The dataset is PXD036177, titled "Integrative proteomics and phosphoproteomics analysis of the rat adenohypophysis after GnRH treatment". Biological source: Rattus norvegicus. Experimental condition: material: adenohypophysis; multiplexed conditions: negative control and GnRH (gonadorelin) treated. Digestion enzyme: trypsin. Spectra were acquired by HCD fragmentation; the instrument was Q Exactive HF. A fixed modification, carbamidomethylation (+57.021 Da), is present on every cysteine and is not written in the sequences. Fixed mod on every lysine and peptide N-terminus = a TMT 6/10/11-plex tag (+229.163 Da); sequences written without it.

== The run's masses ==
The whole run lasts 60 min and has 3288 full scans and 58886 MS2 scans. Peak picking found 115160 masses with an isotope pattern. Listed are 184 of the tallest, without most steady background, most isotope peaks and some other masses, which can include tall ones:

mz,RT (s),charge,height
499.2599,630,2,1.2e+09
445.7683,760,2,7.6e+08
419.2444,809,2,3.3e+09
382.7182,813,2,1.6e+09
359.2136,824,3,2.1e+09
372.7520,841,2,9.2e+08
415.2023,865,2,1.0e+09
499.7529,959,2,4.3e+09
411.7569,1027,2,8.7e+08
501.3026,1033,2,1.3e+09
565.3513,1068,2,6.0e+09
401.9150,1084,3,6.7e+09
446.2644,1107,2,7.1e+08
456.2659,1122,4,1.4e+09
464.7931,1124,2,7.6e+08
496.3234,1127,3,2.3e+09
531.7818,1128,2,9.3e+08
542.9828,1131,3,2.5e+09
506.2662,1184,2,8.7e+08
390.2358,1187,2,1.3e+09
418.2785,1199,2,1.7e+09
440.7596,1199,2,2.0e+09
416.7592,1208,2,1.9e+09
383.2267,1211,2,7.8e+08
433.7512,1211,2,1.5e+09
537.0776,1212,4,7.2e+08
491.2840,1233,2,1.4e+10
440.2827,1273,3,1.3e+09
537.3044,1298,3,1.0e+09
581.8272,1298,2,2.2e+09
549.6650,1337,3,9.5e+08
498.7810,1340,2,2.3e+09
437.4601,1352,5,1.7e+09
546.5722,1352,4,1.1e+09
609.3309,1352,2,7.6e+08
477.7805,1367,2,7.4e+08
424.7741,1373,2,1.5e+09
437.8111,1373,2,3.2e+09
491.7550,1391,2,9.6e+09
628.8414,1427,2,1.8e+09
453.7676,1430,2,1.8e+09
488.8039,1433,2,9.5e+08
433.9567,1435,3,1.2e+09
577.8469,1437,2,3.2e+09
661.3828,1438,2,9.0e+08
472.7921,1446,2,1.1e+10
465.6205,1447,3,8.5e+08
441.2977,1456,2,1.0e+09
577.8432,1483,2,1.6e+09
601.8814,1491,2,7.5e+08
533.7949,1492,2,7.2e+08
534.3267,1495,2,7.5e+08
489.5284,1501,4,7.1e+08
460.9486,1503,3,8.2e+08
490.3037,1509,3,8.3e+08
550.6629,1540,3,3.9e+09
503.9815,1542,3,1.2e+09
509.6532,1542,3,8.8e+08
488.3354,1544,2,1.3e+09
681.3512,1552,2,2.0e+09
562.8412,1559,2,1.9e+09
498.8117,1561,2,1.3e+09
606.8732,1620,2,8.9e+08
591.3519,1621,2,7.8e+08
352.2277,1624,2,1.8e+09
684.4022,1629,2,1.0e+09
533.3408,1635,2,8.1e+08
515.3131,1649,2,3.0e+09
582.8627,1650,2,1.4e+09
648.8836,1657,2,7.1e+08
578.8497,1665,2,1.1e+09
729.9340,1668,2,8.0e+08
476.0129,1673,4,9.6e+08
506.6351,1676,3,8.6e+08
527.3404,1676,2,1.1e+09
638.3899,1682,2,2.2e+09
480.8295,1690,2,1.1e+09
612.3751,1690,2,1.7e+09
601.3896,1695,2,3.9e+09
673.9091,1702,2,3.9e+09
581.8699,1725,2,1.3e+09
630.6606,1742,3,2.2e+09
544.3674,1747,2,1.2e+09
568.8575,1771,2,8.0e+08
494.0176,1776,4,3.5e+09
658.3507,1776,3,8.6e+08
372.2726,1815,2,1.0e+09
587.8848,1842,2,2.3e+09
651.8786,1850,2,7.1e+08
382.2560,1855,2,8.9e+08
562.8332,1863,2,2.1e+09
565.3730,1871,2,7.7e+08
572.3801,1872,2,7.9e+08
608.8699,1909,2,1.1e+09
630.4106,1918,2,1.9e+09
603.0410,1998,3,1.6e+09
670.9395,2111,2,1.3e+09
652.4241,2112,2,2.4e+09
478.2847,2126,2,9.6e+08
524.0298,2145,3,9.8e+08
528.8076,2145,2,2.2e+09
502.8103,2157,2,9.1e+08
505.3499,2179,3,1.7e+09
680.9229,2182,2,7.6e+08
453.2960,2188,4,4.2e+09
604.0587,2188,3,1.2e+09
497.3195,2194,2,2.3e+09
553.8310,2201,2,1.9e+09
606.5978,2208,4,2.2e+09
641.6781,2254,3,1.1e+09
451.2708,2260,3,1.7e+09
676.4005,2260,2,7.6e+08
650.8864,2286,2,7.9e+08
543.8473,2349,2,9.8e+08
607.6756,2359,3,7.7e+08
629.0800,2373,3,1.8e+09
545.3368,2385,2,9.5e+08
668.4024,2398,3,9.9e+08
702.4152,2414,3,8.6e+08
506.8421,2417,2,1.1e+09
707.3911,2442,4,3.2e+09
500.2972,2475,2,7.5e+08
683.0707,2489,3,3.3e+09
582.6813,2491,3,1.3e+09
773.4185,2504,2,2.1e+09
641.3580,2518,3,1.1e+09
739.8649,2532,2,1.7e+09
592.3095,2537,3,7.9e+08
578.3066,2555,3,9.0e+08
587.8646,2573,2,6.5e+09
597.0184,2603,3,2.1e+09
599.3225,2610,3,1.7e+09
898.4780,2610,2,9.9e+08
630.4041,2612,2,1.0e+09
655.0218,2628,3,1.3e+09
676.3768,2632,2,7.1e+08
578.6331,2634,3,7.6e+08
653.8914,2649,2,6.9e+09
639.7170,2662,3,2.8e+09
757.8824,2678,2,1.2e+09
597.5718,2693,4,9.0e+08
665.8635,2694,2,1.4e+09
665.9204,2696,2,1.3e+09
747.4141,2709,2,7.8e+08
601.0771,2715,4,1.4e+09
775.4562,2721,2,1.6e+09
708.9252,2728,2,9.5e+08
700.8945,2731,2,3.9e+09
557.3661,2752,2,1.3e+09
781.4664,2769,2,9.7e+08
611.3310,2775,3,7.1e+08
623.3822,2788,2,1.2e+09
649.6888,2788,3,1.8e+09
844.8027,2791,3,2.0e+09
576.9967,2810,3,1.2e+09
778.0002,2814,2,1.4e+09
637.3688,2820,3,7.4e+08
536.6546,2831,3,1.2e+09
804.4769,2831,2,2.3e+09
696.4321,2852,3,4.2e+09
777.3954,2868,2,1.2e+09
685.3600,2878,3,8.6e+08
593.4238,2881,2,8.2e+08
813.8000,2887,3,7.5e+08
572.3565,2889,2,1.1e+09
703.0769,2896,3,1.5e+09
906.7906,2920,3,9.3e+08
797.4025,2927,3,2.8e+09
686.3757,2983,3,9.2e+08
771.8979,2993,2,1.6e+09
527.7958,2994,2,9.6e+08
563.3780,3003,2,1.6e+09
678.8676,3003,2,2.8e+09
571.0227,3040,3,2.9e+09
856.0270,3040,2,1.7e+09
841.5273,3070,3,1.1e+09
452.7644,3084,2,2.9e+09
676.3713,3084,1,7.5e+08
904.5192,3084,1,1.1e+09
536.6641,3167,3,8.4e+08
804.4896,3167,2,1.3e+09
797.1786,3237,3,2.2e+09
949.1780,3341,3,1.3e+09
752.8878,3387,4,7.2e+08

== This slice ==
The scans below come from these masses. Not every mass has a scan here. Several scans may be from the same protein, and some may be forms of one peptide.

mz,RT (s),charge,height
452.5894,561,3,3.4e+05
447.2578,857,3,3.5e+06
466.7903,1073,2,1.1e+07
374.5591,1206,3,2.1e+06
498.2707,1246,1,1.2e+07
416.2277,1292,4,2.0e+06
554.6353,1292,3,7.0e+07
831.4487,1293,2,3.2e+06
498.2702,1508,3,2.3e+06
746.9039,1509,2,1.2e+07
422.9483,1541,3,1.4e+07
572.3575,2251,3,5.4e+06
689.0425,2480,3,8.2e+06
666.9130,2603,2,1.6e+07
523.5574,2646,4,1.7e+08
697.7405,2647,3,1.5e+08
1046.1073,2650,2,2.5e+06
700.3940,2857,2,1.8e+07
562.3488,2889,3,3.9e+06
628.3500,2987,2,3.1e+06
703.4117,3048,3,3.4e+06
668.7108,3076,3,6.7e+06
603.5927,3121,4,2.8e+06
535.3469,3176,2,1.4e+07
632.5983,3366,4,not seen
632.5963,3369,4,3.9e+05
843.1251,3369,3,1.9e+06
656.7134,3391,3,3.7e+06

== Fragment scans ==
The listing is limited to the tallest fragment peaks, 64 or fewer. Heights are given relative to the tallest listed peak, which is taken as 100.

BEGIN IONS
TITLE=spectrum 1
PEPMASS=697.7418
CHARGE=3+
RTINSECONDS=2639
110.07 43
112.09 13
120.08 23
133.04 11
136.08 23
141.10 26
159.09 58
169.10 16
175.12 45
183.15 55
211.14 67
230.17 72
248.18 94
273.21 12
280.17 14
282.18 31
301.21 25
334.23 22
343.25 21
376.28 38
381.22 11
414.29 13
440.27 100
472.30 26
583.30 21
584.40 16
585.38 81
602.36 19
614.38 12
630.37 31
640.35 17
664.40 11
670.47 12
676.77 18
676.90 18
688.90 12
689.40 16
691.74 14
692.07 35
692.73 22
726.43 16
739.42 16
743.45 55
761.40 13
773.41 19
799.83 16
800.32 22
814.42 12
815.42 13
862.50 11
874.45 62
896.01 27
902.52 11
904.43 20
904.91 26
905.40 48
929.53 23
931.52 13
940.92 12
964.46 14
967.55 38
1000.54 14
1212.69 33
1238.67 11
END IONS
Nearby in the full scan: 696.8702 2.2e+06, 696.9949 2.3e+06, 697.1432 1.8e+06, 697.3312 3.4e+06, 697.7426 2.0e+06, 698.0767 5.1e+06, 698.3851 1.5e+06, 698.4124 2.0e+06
Putative peptide: APIRPDIVNFVHTNLR
Estimated probability: 99%
Protein: Large ribosomal subunit protein uL4 (Rpl4, P50878)
Annotated peaks: 440.27: b6++, 230.17: cleaved tag, 175.12: y1+, 110.07: H immonium, 692.07: precursor-NH3+++, 1212.69: y10+, 896.01: y15++, 301.21: b1+, 120.08: F immonium, 334.23: b4++, 676.90: b10++, 640.35: y5+, 739.42: y6+, 726.43: b11++, 1000.54: y8+, 691.74: precursor-H2O+++, 112.09: R-NH3 immonium, 273.21: a1+, 862.50: b6-NH3+

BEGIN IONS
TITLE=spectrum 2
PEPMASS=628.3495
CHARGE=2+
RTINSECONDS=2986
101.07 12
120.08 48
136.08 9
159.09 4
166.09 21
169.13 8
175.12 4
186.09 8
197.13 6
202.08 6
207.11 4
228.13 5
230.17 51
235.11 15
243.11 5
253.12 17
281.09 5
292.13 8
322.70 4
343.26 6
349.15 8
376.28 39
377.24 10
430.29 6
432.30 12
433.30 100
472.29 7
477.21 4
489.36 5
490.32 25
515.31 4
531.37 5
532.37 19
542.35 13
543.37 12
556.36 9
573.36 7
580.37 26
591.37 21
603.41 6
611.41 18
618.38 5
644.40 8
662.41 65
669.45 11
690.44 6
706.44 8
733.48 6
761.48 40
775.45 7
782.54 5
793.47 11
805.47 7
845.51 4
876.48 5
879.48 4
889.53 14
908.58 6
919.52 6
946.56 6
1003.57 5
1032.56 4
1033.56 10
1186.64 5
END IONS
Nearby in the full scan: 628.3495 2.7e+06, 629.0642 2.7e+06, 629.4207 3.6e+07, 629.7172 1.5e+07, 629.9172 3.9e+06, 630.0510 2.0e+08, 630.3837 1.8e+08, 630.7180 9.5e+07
Putative peptide: FLTAVQGGSF
Estimated probability: 99%
Protein: Nuclear pore complex protein Nup133 (Nup133, D3Z8B2)
Annotated peaks: 662.41: b4+, 230.17: cleaved tag, 120.08: F immonium, 761.48: b5+, 490.32: b2+, 166.09: y1+, 591.37: b3+, 253.12: y2+, 235.11: y2-H2O+, 889.53: b6+, 101.07: Q immonium, 377.24: b1+, 349.15: y4-H2O+, 644.40: b4-H2O+, 292.13: y3-H2O+, 573.36: b3-H2O+, 202.08: int GGS, 946.56: b7+, 733.48: a5+, 243.11: int QGG, 1003.57: b8+, 477.21: y5-H2O+

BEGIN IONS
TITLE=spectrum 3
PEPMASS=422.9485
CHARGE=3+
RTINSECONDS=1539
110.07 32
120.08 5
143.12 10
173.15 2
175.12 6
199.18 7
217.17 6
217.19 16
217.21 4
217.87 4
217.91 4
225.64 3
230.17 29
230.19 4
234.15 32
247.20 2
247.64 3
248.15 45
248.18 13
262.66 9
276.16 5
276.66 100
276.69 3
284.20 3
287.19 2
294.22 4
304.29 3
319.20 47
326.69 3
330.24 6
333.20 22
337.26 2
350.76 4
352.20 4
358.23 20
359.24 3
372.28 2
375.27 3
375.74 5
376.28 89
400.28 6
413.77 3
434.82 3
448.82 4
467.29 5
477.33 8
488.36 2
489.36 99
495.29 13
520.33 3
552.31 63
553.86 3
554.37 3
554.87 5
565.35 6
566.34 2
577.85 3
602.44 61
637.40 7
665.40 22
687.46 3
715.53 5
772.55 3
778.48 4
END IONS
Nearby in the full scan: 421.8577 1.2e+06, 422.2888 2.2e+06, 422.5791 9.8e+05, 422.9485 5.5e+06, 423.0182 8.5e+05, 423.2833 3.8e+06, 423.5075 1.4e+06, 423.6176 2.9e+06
Putative peptide: QHGIILK
Estimated probability: 99%
Protein: Nuclear pore complex protein Nup133 (Nup133, D3Z8B2)
Annotated peaks: 276.66: b3++, 489.36: y2+, 376.28: y1+, 552.31: b3+, 602.44: y3+, 248.15: b2++, 110.07: H immonium, 230.17: cleaved tag, 333.20: b4++, 665.40: b4+, 358.23: b1+, 495.29: b2+, 637.40: a4+, 330.24: a1+, 467.29: a2+, 715.53: y4+, 778.48: b5+, 772.55: y5+, 284.20: int GII

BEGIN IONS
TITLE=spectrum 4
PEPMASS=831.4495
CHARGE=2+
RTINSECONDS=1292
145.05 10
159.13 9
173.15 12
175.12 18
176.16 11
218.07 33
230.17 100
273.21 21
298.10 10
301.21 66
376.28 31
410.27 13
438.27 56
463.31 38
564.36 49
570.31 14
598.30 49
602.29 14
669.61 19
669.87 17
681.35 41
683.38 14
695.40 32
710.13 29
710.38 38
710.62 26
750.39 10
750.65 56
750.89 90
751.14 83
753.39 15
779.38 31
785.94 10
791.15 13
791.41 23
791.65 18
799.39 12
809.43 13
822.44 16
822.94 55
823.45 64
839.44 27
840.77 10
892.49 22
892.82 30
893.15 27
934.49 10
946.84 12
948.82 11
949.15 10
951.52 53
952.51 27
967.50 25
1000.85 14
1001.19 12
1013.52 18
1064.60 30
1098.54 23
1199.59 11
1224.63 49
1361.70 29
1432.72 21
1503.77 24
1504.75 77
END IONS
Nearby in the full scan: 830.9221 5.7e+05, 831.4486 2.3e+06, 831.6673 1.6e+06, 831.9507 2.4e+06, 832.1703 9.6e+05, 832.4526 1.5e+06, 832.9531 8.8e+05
Putative peptide: AHCIQQMTSK
Estimated probability: 99%
Protein: Septin-5 (Septin5, Q9JJM9)
Annotated peaks: 230.17: cleaved tag, 301.21: b1+, 823.45: precursor-NH3++ isotope, 438.27: b2+, 822.94: precursor-NH3++, 951.52: y6+, 564.36: y3+, 598.30: b3+, 1224.63: y8+, 681.35: y9++, 463.31: y2+, 695.40: y4+, 376.28: y1+, 1064.60: y7+, 1361.70: y9+, 839.44: b5+, 967.50: b6+, 1098.54: b7+, 273.21: a1+, 822.44: precursor-H2O++, 570.31: a3+, 410.27: a2+, 1199.59: b8+, 298.10: int HC, 934.49: y6-NH3+

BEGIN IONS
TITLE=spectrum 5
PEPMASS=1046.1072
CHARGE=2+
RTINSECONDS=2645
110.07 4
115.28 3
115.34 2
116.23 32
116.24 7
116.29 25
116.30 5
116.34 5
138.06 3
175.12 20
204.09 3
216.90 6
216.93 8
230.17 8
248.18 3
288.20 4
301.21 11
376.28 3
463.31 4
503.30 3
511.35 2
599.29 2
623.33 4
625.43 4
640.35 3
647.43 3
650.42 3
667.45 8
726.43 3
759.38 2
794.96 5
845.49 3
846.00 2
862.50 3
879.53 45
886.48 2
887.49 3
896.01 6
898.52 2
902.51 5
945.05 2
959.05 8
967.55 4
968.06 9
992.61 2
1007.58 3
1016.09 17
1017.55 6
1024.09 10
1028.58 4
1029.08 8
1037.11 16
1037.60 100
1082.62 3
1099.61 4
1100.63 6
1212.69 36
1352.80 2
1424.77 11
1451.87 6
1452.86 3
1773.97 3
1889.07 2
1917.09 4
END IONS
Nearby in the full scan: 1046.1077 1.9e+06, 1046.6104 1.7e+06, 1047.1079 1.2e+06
Same neutral mass as scan 1, at another charge and at about the same time. Shared peaks include that scan's b1+, b11++, y1+, y5+, y10+ and y15++.
Putative peptide: APIRPDIVNFVHTNLR
Estimated probability: 99%
Protein: Large ribosomal subunit protein uL4 (Rpl4, P50878)
Annotated peaks: 1037.60: precursor-NH3++, 879.53: b6+, 1212.69: y10+, 175.12: y1+, 1037.11: precursor-H2O++, 301.21: b1+, 1424.77: y12+, 959.05: b15++, 667.45: b4+, 230.17: cleaved tag, 896.01: y15++, 1451.87: b11+, 902.51: b14++, 794.96: b12++, 623.33: y5-NH3+, 110.07: H immonium, 1099.61: y9+, 1917.09: b15+, 288.20: y2+, 887.49: y15-NH3++, 640.35: y5+, 845.49: b13++, 1773.97: y15-NH3+, 503.30: y4+, 650.42: b4-NH3+, 726.43: b11++, 862.50: b6-NH3+, 511.35: b3+, 992.61: b7+, 1352.80: b10+, 886.48: y7+

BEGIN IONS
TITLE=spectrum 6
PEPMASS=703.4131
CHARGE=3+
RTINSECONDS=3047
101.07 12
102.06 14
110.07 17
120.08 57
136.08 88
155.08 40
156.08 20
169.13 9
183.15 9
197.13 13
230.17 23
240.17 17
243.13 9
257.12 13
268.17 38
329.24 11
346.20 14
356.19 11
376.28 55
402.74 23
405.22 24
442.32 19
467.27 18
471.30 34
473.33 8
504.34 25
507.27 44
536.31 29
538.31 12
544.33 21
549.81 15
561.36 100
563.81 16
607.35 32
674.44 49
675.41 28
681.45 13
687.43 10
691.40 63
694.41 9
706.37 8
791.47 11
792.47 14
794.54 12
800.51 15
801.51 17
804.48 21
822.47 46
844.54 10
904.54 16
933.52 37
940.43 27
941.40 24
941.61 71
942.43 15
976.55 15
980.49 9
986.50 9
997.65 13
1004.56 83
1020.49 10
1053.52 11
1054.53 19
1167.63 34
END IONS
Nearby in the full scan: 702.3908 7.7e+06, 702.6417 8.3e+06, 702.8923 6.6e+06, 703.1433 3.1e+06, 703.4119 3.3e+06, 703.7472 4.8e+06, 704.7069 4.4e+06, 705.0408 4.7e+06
Putative peptide: TVNFLEAYPGILGQK
Estimated probability: 99%
Protein: Peroxisomal acyl-coenzyme A oxidase 3 (Acox3, Q63448)
Annotated peaks: 561.36: y3+, 136.08: Y immonium, 1004.56: b7+, 691.40: b4+, 120.08: F immonium, 376.28: y1+, 674.44: y4+, 155.08: int PG, 268.17: int PGI, 933.52: b6+, 471.30: y7++, 1167.63: b8+, 504.34: y2+, 230.17: cleaved tag, 804.48: b5+, 544.33: b3+, 102.06: E immonium, 101.07: Q immonium, 844.54: y6+, 243.13: int LE

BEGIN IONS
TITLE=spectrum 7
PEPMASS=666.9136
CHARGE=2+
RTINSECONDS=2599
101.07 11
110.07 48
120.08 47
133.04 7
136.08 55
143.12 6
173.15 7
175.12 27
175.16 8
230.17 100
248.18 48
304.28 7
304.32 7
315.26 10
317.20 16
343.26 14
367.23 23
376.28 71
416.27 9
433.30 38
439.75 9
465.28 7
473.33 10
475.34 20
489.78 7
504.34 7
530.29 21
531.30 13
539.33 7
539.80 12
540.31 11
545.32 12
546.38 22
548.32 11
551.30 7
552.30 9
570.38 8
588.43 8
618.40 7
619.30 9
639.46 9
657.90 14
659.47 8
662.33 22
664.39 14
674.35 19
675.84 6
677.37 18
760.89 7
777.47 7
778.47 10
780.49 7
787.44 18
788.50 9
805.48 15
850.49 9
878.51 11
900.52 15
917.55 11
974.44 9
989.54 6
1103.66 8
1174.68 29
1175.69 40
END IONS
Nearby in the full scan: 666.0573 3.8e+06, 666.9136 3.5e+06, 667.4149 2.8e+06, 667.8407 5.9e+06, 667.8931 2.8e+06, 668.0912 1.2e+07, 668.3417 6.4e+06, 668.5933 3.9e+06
Putative peptide: DISELLGK
Estimated probability: 98%
Protein: MAX gene-associated protein (Mga, A0A8I6AGZ4)
Annotated peaks: 230.17: cleaved tag, 376.28: y1+, 433.30: y2+, 546.38: y3+, 674.35: b4+, 787.44: b5+, 317.20: a1+, 900.52: b6+, 657.90: precursor-H2O++, 545.32: b3+, 788.50: y5+, 416.27: y2-NH3+, 659.47: y4+

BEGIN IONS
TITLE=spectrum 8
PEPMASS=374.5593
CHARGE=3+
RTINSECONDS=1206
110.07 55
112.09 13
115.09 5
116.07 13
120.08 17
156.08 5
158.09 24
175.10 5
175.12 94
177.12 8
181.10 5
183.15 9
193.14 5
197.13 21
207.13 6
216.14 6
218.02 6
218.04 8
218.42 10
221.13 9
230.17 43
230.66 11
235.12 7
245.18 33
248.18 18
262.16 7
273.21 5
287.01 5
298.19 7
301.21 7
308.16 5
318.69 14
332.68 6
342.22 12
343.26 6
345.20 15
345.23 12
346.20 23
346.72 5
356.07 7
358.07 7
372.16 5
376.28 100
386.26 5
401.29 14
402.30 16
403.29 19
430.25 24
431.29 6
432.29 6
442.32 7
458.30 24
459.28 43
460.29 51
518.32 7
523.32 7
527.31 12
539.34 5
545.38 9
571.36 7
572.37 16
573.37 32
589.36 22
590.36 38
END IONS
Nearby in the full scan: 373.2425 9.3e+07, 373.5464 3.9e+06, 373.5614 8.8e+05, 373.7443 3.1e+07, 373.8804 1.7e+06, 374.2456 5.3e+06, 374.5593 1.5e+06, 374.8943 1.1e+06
Putative peptide: AEPHILGR
Estimated probability: 99%
Protein: MAX gene-associated protein (Mga, A0A8I6AGZ4)
Annotated peaks: 175.12: y1+, 110.07: H immonium, 158.09: y1-NH3+, 430.25: b2+, 112.09: R-NH3 immonium, 527.31: b3+, 345.23: y3+, 301.21: b1+, 298.19: y5++, 332.68: b4++, 273.21: a1+, 346.72: y6++

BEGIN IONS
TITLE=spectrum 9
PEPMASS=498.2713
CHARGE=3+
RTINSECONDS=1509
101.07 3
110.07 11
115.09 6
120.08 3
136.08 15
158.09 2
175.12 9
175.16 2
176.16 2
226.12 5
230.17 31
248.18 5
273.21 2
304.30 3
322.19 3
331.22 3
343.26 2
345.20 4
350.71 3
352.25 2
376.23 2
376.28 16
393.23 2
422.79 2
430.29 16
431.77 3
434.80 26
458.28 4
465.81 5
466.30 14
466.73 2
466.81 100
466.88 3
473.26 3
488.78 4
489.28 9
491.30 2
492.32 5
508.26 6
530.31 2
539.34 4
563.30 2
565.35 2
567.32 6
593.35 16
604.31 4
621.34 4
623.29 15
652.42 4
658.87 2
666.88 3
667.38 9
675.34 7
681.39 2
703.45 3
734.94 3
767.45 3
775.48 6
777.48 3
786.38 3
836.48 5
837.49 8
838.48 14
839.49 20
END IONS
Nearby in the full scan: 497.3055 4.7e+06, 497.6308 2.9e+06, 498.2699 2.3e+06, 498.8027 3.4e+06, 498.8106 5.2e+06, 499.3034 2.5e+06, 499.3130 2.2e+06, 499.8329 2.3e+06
Putative peptide: TVYPQADSNLR
Estimated probability: 99%
Protein: Nuclear pore complex protein Nup133 (Nup133, D3Z8B2)
Annotated peaks: 230.17: cleaved tag, 593.35: b3+, 430.29: b2+, 136.08: Y immonium, 175.12: y1+, 489.28: y4+, 675.34: y6+, 604.31: y5+, 786.38: y7-NH3+, 101.07: Q immonium, 331.22: b1+, 158.09: y1-NH3+, 565.35: a3+

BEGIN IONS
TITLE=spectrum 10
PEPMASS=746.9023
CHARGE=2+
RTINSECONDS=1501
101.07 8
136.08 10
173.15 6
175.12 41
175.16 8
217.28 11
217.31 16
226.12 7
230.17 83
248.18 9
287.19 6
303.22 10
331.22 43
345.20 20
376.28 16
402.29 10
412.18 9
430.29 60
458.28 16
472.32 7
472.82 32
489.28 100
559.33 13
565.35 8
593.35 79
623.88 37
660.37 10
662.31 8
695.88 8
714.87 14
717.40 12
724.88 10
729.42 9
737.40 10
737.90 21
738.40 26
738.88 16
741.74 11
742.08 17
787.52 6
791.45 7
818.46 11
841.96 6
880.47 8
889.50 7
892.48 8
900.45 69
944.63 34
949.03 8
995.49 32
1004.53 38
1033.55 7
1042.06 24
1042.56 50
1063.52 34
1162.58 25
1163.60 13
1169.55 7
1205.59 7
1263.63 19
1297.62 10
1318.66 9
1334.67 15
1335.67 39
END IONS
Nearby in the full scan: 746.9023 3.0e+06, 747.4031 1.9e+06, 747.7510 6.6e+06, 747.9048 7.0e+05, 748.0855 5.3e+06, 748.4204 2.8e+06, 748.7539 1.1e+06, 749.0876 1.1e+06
The same neutral mass as scan 9, in a different charge state and at about the same time. The peaks in common include scan 9's b1+, b2+, b3+, y1+ and y4+.
Putative peptide: TVYPQADSNLR
Estimated probability: 99%
Protein: Nuclear pore complex protein Nup133 (Nup133, D3Z8B2)
Annotated peaks: 489.28: y4+, 230.17: cleaved tag, 593.35: b3+, 900.45: y8+, 430.29: b2+, 331.22: b1+, 175.12: y1+, 1004.53: b7+, 1063.52: y9+, 738.40: precursor-NH3++, 1162.58: y10+, 737.90: precursor-H2O++, 818.46: b5+, 136.08: Y immonium, 402.29: a2+, 303.22: a1+, 412.18: int PQAD, 565.35: a3+, 101.07: Q immonium, 1205.59: b9+, 889.50: b6+, 226.12: int PQ
Another precursor seems to contribute: DITTGYDSSQPNKK, charge 3, m/z 747.75; its peaks: 376.28: y1+, 458.28: b2+, 559.33: b3+, 660.37: b4+, 717.40: b5+, 880.47: b6+, 944.63: y4+, 995.49: b7+, 1169.55: b9+, 1297.62: b10+

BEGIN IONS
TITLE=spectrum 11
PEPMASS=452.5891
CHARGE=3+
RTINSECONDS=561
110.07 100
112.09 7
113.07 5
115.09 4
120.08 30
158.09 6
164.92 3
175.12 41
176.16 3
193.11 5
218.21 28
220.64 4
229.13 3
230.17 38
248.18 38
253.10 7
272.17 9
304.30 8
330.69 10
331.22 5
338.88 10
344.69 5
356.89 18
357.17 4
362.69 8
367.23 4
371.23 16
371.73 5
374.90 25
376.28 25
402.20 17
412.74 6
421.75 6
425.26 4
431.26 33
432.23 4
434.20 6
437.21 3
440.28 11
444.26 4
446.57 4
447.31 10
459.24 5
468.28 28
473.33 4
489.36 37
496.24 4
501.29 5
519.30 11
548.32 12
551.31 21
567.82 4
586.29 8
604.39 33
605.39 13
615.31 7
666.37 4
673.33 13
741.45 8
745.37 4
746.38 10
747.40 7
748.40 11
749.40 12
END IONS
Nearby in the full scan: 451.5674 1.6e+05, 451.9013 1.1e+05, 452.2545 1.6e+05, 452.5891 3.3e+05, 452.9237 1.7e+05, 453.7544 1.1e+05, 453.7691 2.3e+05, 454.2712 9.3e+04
Putative peptide: THM(ox)HDLK
Estimated probability: 99%
Protein: Septin-5 (Septin5, Q9JJM9)
Annotated peaks: 110.07: H immonium, 230.17: cleaved tag, 489.36: y2+, 604.39: y3+, 431.26: precursor-CH4SO+++, 468.28: b2+, 376.28: y1+, 551.31: b3-CH4SO+, 371.23: y4++, 440.28: a2+, 741.45: y4+, 615.31: b3+, 434.20: b5++, 331.22: b1+

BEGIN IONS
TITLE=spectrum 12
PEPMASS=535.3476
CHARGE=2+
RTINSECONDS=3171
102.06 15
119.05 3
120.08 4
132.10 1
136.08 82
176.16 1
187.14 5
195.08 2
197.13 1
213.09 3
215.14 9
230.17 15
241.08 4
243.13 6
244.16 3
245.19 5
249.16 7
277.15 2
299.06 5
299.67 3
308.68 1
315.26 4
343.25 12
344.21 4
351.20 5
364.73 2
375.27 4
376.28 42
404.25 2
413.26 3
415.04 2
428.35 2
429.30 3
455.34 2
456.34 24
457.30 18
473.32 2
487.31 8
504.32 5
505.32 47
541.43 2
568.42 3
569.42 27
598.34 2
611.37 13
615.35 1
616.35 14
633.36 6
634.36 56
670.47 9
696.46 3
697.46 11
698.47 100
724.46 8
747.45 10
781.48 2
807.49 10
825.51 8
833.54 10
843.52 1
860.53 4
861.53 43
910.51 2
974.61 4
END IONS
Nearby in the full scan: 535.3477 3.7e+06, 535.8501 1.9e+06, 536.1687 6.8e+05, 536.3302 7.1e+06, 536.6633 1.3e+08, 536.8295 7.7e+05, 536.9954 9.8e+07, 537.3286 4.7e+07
Putative peptide: NIPGITLL
Estimated probability: 85%
Protein: Large ribosomal subunit protein uL4 (Rpl4, P50878)
Annotated peaks: 457.30: b2+, 230.17: cleaved tag, 611.37: b4+, 807.49: b6-H2O+, 825.51: b6+, 724.46: b5+, 245.19: y2+, 344.21: b1+, 429.30: a2+, 696.46: a5+, 132.10: y1+

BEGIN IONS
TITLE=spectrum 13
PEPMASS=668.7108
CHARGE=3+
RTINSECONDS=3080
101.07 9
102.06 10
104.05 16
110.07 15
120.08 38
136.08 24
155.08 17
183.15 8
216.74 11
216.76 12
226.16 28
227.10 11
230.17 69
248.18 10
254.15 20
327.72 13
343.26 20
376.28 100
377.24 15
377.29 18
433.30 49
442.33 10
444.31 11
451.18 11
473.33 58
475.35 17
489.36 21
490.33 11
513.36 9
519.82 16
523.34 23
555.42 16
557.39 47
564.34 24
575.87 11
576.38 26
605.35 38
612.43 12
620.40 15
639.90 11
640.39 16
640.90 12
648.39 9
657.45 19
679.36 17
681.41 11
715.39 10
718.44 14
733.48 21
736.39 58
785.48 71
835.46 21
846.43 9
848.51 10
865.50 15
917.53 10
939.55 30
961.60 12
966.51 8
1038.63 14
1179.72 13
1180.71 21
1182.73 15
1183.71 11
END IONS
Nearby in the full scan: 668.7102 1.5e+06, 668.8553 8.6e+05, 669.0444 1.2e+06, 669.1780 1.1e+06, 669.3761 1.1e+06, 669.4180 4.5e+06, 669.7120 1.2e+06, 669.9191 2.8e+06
Putative peptide: TLLPMPGVMVGDMGK
Estimated probability: 98%
Protein: Peroxisomal acyl-coenzyme A oxidase 3 (Acox3, Q63448)
Annotated peaks: 376.28: y1+, 785.48: b5+, 230.17: cleaved tag, 736.39: y5+, 433.30: y2+, 557.39: b3+, 939.55: b7+, 564.34: y3+, 835.46: y6+, 254.15: int PGV, 679.36: y4+, 104.05: M immonium, 1038.63: b8+, 444.31: b2+, 966.51: y7+

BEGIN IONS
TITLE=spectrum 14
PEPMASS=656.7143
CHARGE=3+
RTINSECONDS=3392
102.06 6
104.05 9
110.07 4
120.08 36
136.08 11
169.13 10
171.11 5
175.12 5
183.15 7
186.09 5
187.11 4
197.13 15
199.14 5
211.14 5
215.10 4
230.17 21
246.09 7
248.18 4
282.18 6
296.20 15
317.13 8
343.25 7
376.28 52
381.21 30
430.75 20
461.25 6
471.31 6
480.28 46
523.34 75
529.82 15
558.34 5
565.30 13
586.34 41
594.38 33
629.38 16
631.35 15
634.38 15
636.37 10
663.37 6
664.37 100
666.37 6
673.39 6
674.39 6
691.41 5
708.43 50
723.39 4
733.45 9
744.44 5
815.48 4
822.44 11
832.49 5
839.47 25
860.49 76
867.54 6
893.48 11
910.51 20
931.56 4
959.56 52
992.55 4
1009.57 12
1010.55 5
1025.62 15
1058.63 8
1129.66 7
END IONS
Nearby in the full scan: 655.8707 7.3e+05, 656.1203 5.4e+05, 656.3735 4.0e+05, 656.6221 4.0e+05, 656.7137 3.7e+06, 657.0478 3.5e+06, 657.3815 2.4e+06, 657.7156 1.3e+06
Putative peptide: MFGVPVVVAMNAFK
Estimated probability: 99%
Protein: C-1-tetrahydrofolate synthase, cytoplasmic (Mthfd1, P27653)
Annotated peaks: 664.37: b4+, 860.49: b6+, 523.34: y2+, 376.28: y1+, 959.56: b7+, 708.43: y4+, 480.28: a2+, 120.08: F immonium, 594.38: y3+, 839.47: y5+, 230.17: cleaved tag, 910.51: y6+, 197.13: int VP, 296.20: int VPV, 565.30: b3+, 1009.57: y7+, 893.48: y6-NH3+, 822.44: y5-NH3+, 636.37: a4+, 169.13: int VP-CO, 104.05: M immonium, 317.13: int AMN, 1058.63: b8+, 246.09: int MN, 1129.66: b9+, 199.14: int VV, 171.11: int VA, 186.09: int NA, 832.49: a6+, 992.55: y7-NH3+, 931.56: a7+

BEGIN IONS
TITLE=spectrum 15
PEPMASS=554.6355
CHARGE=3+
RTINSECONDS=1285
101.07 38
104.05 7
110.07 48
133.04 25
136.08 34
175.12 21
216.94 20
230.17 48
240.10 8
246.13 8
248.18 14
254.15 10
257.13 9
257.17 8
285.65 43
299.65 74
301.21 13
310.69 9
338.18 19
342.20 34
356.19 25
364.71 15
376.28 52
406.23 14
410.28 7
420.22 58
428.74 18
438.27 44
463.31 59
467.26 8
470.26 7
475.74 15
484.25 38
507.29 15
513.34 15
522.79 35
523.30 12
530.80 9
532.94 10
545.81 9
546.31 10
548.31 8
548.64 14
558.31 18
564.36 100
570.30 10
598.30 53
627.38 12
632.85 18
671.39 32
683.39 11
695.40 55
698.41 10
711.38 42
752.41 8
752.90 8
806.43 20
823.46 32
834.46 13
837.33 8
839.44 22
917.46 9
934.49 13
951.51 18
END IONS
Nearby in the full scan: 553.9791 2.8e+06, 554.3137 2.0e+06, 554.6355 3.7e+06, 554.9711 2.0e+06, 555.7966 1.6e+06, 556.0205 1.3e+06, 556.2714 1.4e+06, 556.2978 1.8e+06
The same neutral mass as scan 4, in a different charge state and at about the same time. Shared peaks include that scan's b2+, b3+, b5+, y1+, y2+, y3+, y4+ and y6+.
Putative peptide: AHCIQQMTSK
Estimated probability: 99%
Protein: Septin-5 (Septin5, Q9JJM9)
Annotated peaks: 564.36: y3+, 299.65: b3++, 463.31: y2+, 420.22: b5++, 695.40: y4+, 598.30: b3+, 376.28: y1+, 110.07: H immonium, 230.17: cleaved tag, 438.27: b2+, 711.38: b4+, 101.07: Q immonium, 484.25: b6++, 823.46: y5+, 356.19: b4++, 133.04: C(cam) immonium, 839.44: b5+, 806.43: y5-NH3+, 951.51: y6+, 475.74: b6-NH3++, 301.21: b1+, 934.49: y6-NH3+, 683.39: a4+, 570.30: a3+, 257.13: int QQ, 467.26: y6-H2O++, 104.05: M immonium, 410.28: a2+
Another precursor seems to contribute: AAEGLYQANHK, charge 3, m/z 553.98; its peaks: 513.34: y2+, 558.31: b4+, 627.38: y3+, 671.39: b5+, 698.41: y4+, 834.46: b6+

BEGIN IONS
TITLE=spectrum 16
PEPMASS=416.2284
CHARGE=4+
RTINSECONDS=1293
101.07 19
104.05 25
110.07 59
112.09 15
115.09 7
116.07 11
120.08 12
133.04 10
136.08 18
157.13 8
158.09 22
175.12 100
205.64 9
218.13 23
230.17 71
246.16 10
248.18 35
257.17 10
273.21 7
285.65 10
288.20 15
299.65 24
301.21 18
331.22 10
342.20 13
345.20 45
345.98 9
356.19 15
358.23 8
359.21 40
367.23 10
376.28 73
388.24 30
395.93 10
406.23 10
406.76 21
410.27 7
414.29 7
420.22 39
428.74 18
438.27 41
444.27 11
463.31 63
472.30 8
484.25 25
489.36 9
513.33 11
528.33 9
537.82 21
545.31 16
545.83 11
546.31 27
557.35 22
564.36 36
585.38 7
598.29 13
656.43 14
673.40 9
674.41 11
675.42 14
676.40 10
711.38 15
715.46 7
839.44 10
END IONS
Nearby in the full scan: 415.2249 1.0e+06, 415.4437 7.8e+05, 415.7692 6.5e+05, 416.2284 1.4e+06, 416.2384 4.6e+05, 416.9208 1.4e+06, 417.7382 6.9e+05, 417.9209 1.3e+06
The same neutral mass as scan 4, in a different charge state and at about the same time. Recurring here: scan 4's b1+, b2+, b5+, y1+, y2+ and y3+.
Putative peptide: AHCIQQMTSK
Estimated probability: 99%
Protein: Septin-5 (Septin5, Q9JJM9)
Annotated peaks: 376.28: y1+, 230.17: cleaved tag, 463.31: y2+, 110.07: H immonium, 438.27: b2+, 420.22: b5++, 564.36: y3+, 104.05: M immonium, 484.25: b6++, 299.65: b3++, 101.07: Q immonium, 301.21: b1+, 356.19: b4++, 711.38: b4+, 839.44: b5+, 133.04: C(cam) immonium, 410.27: a2+, 273.21: a1+

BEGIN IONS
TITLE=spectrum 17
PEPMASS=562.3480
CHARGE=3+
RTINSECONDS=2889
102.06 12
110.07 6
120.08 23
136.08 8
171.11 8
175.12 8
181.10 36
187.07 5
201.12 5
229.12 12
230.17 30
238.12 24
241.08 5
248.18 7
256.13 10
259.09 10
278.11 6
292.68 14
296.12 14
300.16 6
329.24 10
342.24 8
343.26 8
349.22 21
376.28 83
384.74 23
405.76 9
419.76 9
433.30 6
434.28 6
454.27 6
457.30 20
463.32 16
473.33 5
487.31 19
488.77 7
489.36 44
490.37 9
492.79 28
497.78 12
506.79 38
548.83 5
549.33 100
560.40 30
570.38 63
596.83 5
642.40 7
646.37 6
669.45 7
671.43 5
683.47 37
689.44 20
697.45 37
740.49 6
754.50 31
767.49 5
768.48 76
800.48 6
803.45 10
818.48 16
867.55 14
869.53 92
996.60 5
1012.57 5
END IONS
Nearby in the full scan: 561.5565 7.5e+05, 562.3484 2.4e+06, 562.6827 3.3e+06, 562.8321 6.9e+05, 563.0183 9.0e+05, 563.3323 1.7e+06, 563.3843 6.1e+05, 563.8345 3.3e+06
Putative peptide: LSGPLAVEEALK
Estimated probability: 99%
Protein: F-actin monooxygenase (Mical3, A0A8I6A4K7)
Annotated peaks: 376.28: y1+, 768.48: b6+, 489.36: y2+, 697.45: b5+, 230.17: cleaved tag, 560.40: y3+, 689.44: y4+, 487.31: b3+, 818.48: y5+, 867.55: b7+, 102.06: E immonium, 343.26: b1+, 669.45: a5+, 740.49: a6+, 300.16: int AVE, 800.48: y5-H2O+, 996.60: b8+, 671.43: y4-H2O+

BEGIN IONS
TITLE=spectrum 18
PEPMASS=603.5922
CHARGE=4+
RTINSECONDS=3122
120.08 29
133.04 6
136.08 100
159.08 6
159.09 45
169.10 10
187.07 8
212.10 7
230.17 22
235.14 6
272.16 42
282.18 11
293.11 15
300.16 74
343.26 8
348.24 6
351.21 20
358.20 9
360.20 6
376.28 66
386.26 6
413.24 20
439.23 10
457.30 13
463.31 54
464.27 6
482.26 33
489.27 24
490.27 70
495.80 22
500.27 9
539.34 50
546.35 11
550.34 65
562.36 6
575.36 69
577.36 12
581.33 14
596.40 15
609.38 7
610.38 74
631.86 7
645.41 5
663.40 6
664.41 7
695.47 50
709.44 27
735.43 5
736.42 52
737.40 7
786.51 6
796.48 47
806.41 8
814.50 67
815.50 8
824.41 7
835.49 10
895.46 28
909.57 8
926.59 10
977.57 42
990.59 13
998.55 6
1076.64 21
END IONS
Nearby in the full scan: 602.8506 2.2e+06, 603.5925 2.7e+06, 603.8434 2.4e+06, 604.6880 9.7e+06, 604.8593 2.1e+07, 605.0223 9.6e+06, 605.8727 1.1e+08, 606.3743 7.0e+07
Putative peptide: YAICSALAASALPALVM(ox)SK
Estimated probability: 90%
Protein: Large ribosomal subunit protein uL4 (Rpl4, P50878)
Annotated peaks: 136.08: Y immonium, 376.28: y1+, 463.31: y2+, 272.16: int SAL, 895.46: b6+, 230.17: cleaved tag, 495.80: y7++, 990.59: y7+, 577.36: b3+, 282.18: int ALP, 546.35: y3-CH4SO+, 926.59: y7-CH4SO+, 806.41: b5-H2O+, 824.41: b5+, 360.20: int LVM(ox), 464.27: b2+, 133.04: C(cam) immonium, 645.41: y4-CH4SO+

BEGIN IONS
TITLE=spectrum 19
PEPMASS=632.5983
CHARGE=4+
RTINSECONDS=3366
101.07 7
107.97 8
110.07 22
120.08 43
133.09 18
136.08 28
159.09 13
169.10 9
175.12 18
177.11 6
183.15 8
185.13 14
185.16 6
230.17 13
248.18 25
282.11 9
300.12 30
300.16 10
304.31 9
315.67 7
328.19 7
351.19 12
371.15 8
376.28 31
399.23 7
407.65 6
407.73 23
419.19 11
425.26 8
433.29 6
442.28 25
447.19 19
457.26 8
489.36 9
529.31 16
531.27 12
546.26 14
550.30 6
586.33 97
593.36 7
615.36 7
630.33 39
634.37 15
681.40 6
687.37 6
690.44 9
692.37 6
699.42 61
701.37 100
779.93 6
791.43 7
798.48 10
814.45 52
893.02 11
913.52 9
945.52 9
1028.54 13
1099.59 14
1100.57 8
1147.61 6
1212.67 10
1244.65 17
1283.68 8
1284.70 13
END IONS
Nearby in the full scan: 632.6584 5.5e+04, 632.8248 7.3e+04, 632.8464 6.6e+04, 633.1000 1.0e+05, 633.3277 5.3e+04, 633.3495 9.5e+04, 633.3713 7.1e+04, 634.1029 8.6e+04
Putative peptide: DDAVALVDAIAPSDFVLGSPIGR
Estimated probability: 99%
Protein: Peroxisomal acyl-coenzyme A oxidase 3 (Acox3, Q63448)
Annotated peaks: 701.37: b5+, 586.33: y6+, 699.42: y7+, 814.45: b6+, 120.08: F immonium, 630.33: b4+, 300.12: int PSD, 442.28: y4+, 447.19: int PSDF, 175.12: y1+, 1244.65: y12+, 529.31: y5+, 546.26: int PSDFV, 1099.59: b9+, 185.13: int AL, 1028.54: b8+, 230.17: cleaved tag, 531.27: b3+, 798.48: y8+, 1212.67: b10+, 300.16: int DAI, 169.10: int AP, 913.52: b7+, 282.11: int PSD-H2O, 425.26: y4-NH3+, 328.19: int LVD, 399.23: int ALVD, 1147.61: y11+, 681.40: y7-H2O+

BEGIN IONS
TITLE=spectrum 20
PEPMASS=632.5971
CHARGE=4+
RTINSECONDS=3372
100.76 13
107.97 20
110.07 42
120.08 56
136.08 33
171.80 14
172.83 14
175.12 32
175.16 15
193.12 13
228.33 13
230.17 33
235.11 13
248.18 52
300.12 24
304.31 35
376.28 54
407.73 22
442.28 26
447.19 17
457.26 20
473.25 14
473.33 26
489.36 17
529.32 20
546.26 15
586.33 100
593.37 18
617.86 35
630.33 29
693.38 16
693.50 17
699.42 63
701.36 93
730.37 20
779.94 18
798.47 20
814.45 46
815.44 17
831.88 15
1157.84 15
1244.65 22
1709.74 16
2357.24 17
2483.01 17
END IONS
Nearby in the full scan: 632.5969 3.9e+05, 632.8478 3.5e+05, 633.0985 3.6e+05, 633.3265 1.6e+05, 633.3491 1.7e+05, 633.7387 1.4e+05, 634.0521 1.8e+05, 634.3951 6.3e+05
Same precursor as scan 19 and at about the same time. Shared peaks include scan 19's b6+, y1+, y4+, y5+, y6+, y7+, y8+ and y12+.
Putative peptide: DDAVALVDAIAPSDFVLGSPIGR
Estimated probability: 90%
Protein: Peroxisomal acyl-coenzyme A oxidase 3 (Acox3, Q63448)
Annotated peaks: 586.33: y6+, 701.36: b5+, 699.42: y7+, 120.08: F immonium, 814.45: b6+, 230.17: cleaved tag, 175.12: y1+, 630.33: b4+, 442.28: y4+, 300.12: int PSD, 1244.65: y12+, 798.47: y8+, 529.32: y5+, 447.19: int PSDF, 546.26: int PSDFV

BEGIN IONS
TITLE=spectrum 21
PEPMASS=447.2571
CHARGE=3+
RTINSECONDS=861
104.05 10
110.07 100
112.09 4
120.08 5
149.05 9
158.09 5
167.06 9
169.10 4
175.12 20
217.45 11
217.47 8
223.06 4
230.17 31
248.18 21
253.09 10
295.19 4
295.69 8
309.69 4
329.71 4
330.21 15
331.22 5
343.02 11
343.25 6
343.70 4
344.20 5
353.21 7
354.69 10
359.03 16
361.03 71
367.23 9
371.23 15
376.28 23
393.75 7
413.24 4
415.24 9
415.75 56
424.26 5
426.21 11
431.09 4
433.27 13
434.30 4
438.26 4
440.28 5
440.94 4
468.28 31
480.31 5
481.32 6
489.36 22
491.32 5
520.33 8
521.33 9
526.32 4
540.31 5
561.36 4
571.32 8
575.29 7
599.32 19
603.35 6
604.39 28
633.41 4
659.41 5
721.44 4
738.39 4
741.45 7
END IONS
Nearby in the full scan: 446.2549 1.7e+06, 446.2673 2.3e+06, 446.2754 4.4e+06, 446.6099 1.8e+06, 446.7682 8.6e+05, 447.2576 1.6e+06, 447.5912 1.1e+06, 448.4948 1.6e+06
Compared with scan 11, this peptide measures about 16.00 Da lighter. The peaks in common include that scan's b1+, b2+, y1+, y2+, y3+, y4+ and y4++. Shifted by that mass, divided by the ion's charge: scan 11's b3+ to 599.32, b5++ to 426.21.
Putative peptide: THMHDLK
Estimated probability: 99%
Protein: Septin-5 (Septin5, Q9JJM9)
Annotated peaks: 110.07: H immonium, 230.17: cleaved tag, 468.28: b2+, 604.39: y3+, 376.28: y1+, 489.36: y2+, 599.32: b3+, 371.23: y4++, 426.21: b5++, 104.05: M immonium, 571.32: a3+, 741.45: y4+, 331.22: b1+, 440.28: a2+

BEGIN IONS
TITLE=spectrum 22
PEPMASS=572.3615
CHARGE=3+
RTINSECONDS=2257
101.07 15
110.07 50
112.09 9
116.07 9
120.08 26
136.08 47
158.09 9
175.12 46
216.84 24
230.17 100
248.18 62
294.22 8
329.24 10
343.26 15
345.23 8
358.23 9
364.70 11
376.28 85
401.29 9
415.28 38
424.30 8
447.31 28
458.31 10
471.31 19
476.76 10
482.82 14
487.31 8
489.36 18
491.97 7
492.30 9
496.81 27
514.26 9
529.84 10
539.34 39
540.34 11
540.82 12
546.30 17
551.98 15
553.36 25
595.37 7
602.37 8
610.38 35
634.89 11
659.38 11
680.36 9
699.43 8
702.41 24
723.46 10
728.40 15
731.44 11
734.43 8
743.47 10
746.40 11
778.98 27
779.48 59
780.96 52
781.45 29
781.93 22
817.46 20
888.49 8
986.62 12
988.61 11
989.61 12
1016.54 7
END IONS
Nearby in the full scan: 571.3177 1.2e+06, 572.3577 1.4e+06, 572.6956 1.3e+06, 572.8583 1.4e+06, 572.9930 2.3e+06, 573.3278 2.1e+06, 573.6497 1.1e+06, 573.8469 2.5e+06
Putative peptide: KLEYIYAK
Estimated probability: 99%
Protein: MAX gene-associated protein (Mga, A0A8I6AGZ4)
Annotated peaks: 230.17: cleaved tag, 376.28: y1+, 136.08: Y immonium, 415.28: b3++, 610.38: y3+, 447.31: y2+, 496.81: b4++, 553.36: b5++, 634.89: b6++, 723.46: y4+, 294.22: b1++

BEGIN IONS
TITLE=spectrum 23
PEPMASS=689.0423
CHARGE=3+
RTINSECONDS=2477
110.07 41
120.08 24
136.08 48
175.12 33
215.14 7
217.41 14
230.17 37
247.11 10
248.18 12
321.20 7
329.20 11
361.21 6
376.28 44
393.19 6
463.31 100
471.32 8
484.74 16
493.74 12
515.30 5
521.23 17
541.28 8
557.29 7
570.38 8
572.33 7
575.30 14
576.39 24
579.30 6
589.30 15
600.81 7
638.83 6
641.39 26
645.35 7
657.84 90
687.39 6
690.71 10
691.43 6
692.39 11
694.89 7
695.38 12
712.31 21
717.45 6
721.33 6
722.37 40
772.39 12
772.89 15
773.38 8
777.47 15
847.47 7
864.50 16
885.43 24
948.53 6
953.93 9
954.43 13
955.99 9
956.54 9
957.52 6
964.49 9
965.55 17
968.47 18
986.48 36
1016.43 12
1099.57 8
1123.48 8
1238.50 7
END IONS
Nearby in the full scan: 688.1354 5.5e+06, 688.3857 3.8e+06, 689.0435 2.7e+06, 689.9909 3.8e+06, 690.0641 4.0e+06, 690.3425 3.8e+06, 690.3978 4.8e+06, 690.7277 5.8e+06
Putative peptide: GNSSFYTLTSSNISK isolated at M+1
Estimated probability: 99%
Protein: Nuclear pore complex protein Nup133 (Nup133, D3Z8B2)
Annotated peaks: 463.31: y2+, 136.08: Y immonium, 376.28: y1+, 722.37: b5+, 230.17: cleaved tag, 986.48: b7+, 120.08: F immonium, 576.39: y3+, 885.43: b6+, 968.47: b7-H2O+, 965.55: y7+, 864.50: y6+, 777.47: y5+, 575.30: b4+, 1099.57: b8+, 847.47: y6-NH3+, 557.29: b4-H2O+, 215.14: int TL, 948.53: y7-NH3+

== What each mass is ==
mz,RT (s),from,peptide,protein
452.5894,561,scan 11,THM(ox)HDLK,Septin5
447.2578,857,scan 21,THMHDLK,Septin5
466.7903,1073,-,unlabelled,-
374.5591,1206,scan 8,AEPHILGR,Mga
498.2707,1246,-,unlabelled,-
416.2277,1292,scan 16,AHCIQQMTSK,Septin5
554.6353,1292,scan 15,AHCIQQMTSK,Septin5
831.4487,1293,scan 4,AHCIQQMTSK,Septin5
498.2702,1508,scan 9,TVYPQADSNLR,Nup133
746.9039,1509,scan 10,TVYPQADSNLR,Nup133
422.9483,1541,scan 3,QHGIILK,Nup133
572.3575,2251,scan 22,KLEYIYAK,Mga
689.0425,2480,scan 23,GNSSFYTLTSSNISK isolated at M+1,Nup133
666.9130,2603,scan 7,DISELLGK,Mga
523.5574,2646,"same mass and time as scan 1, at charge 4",APIRPDIVNFVHTNLR,Rpl4
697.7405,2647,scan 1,APIRPDIVNFVHTNLR,Rpl4
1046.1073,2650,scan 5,APIRPDIVNFVHTNLR,Rpl4
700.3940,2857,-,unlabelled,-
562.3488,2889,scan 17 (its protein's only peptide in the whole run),LSGPLAVEEALK,Mical3 (rests on one peptide)
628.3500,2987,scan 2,FLTAVQGGSF,Nup133
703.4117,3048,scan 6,TVNFLEAYPGILGQK,Acox3
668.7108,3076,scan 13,TLLPMPGVMVGDMGK,Acox3
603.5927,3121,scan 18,YAICSALAASALPALVM(ox)SK,Rpl4
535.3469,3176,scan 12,NIPGITLL,Rpl4
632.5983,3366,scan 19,DDAVALVDAIAPSDFVLGSPIGR,Acox3
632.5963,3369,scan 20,DDAVALVDAIAPSDFVLGSPIGR,Acox3
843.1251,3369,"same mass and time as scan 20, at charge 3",DDAVALVDAIAPSDFVLGSPIGR,Acox3
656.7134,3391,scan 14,MFGVPVVVAMNAFK,Mthfd1

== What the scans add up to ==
- Scans 1, 5, 12 and 18: 3 peptides of Large ribosomal subunit protein uL4 (Rpl4, P50878). These scans cover residues 30-45, 122-140 and 223-230 of its 421 residues.
- Scans 2, 3, 9, 10 and 23: 4 peptides of Nuclear pore complex protein Nup133 (Nup133, D3Z8B2). These scans cover residues 210-219, 281-295 and 779-796 of its 1154 residues.
- Scans 4, 11, 15, 16 and 21: 2 peptides of Septin-5 (Septin5, Q9JJM9). These scans cover residues 290-296 and 309-318 of its 369 residues.
- Scans 6, 13, 19 and 20: 3 peptides of Peroxisomal acyl-coenzyme A oxidase 3 (Acox3, Q63448). These scans cover residues 235-249, 485-499 and 635-657 of its 700 residues.
- Scans 7, 8 and 22: 3 peptides of MAX gene-associated protein (Mga, A0A8I6AGZ4). These scans cover residues 148-155, 2250-2257 and 2542-2549 of its 3093 residues.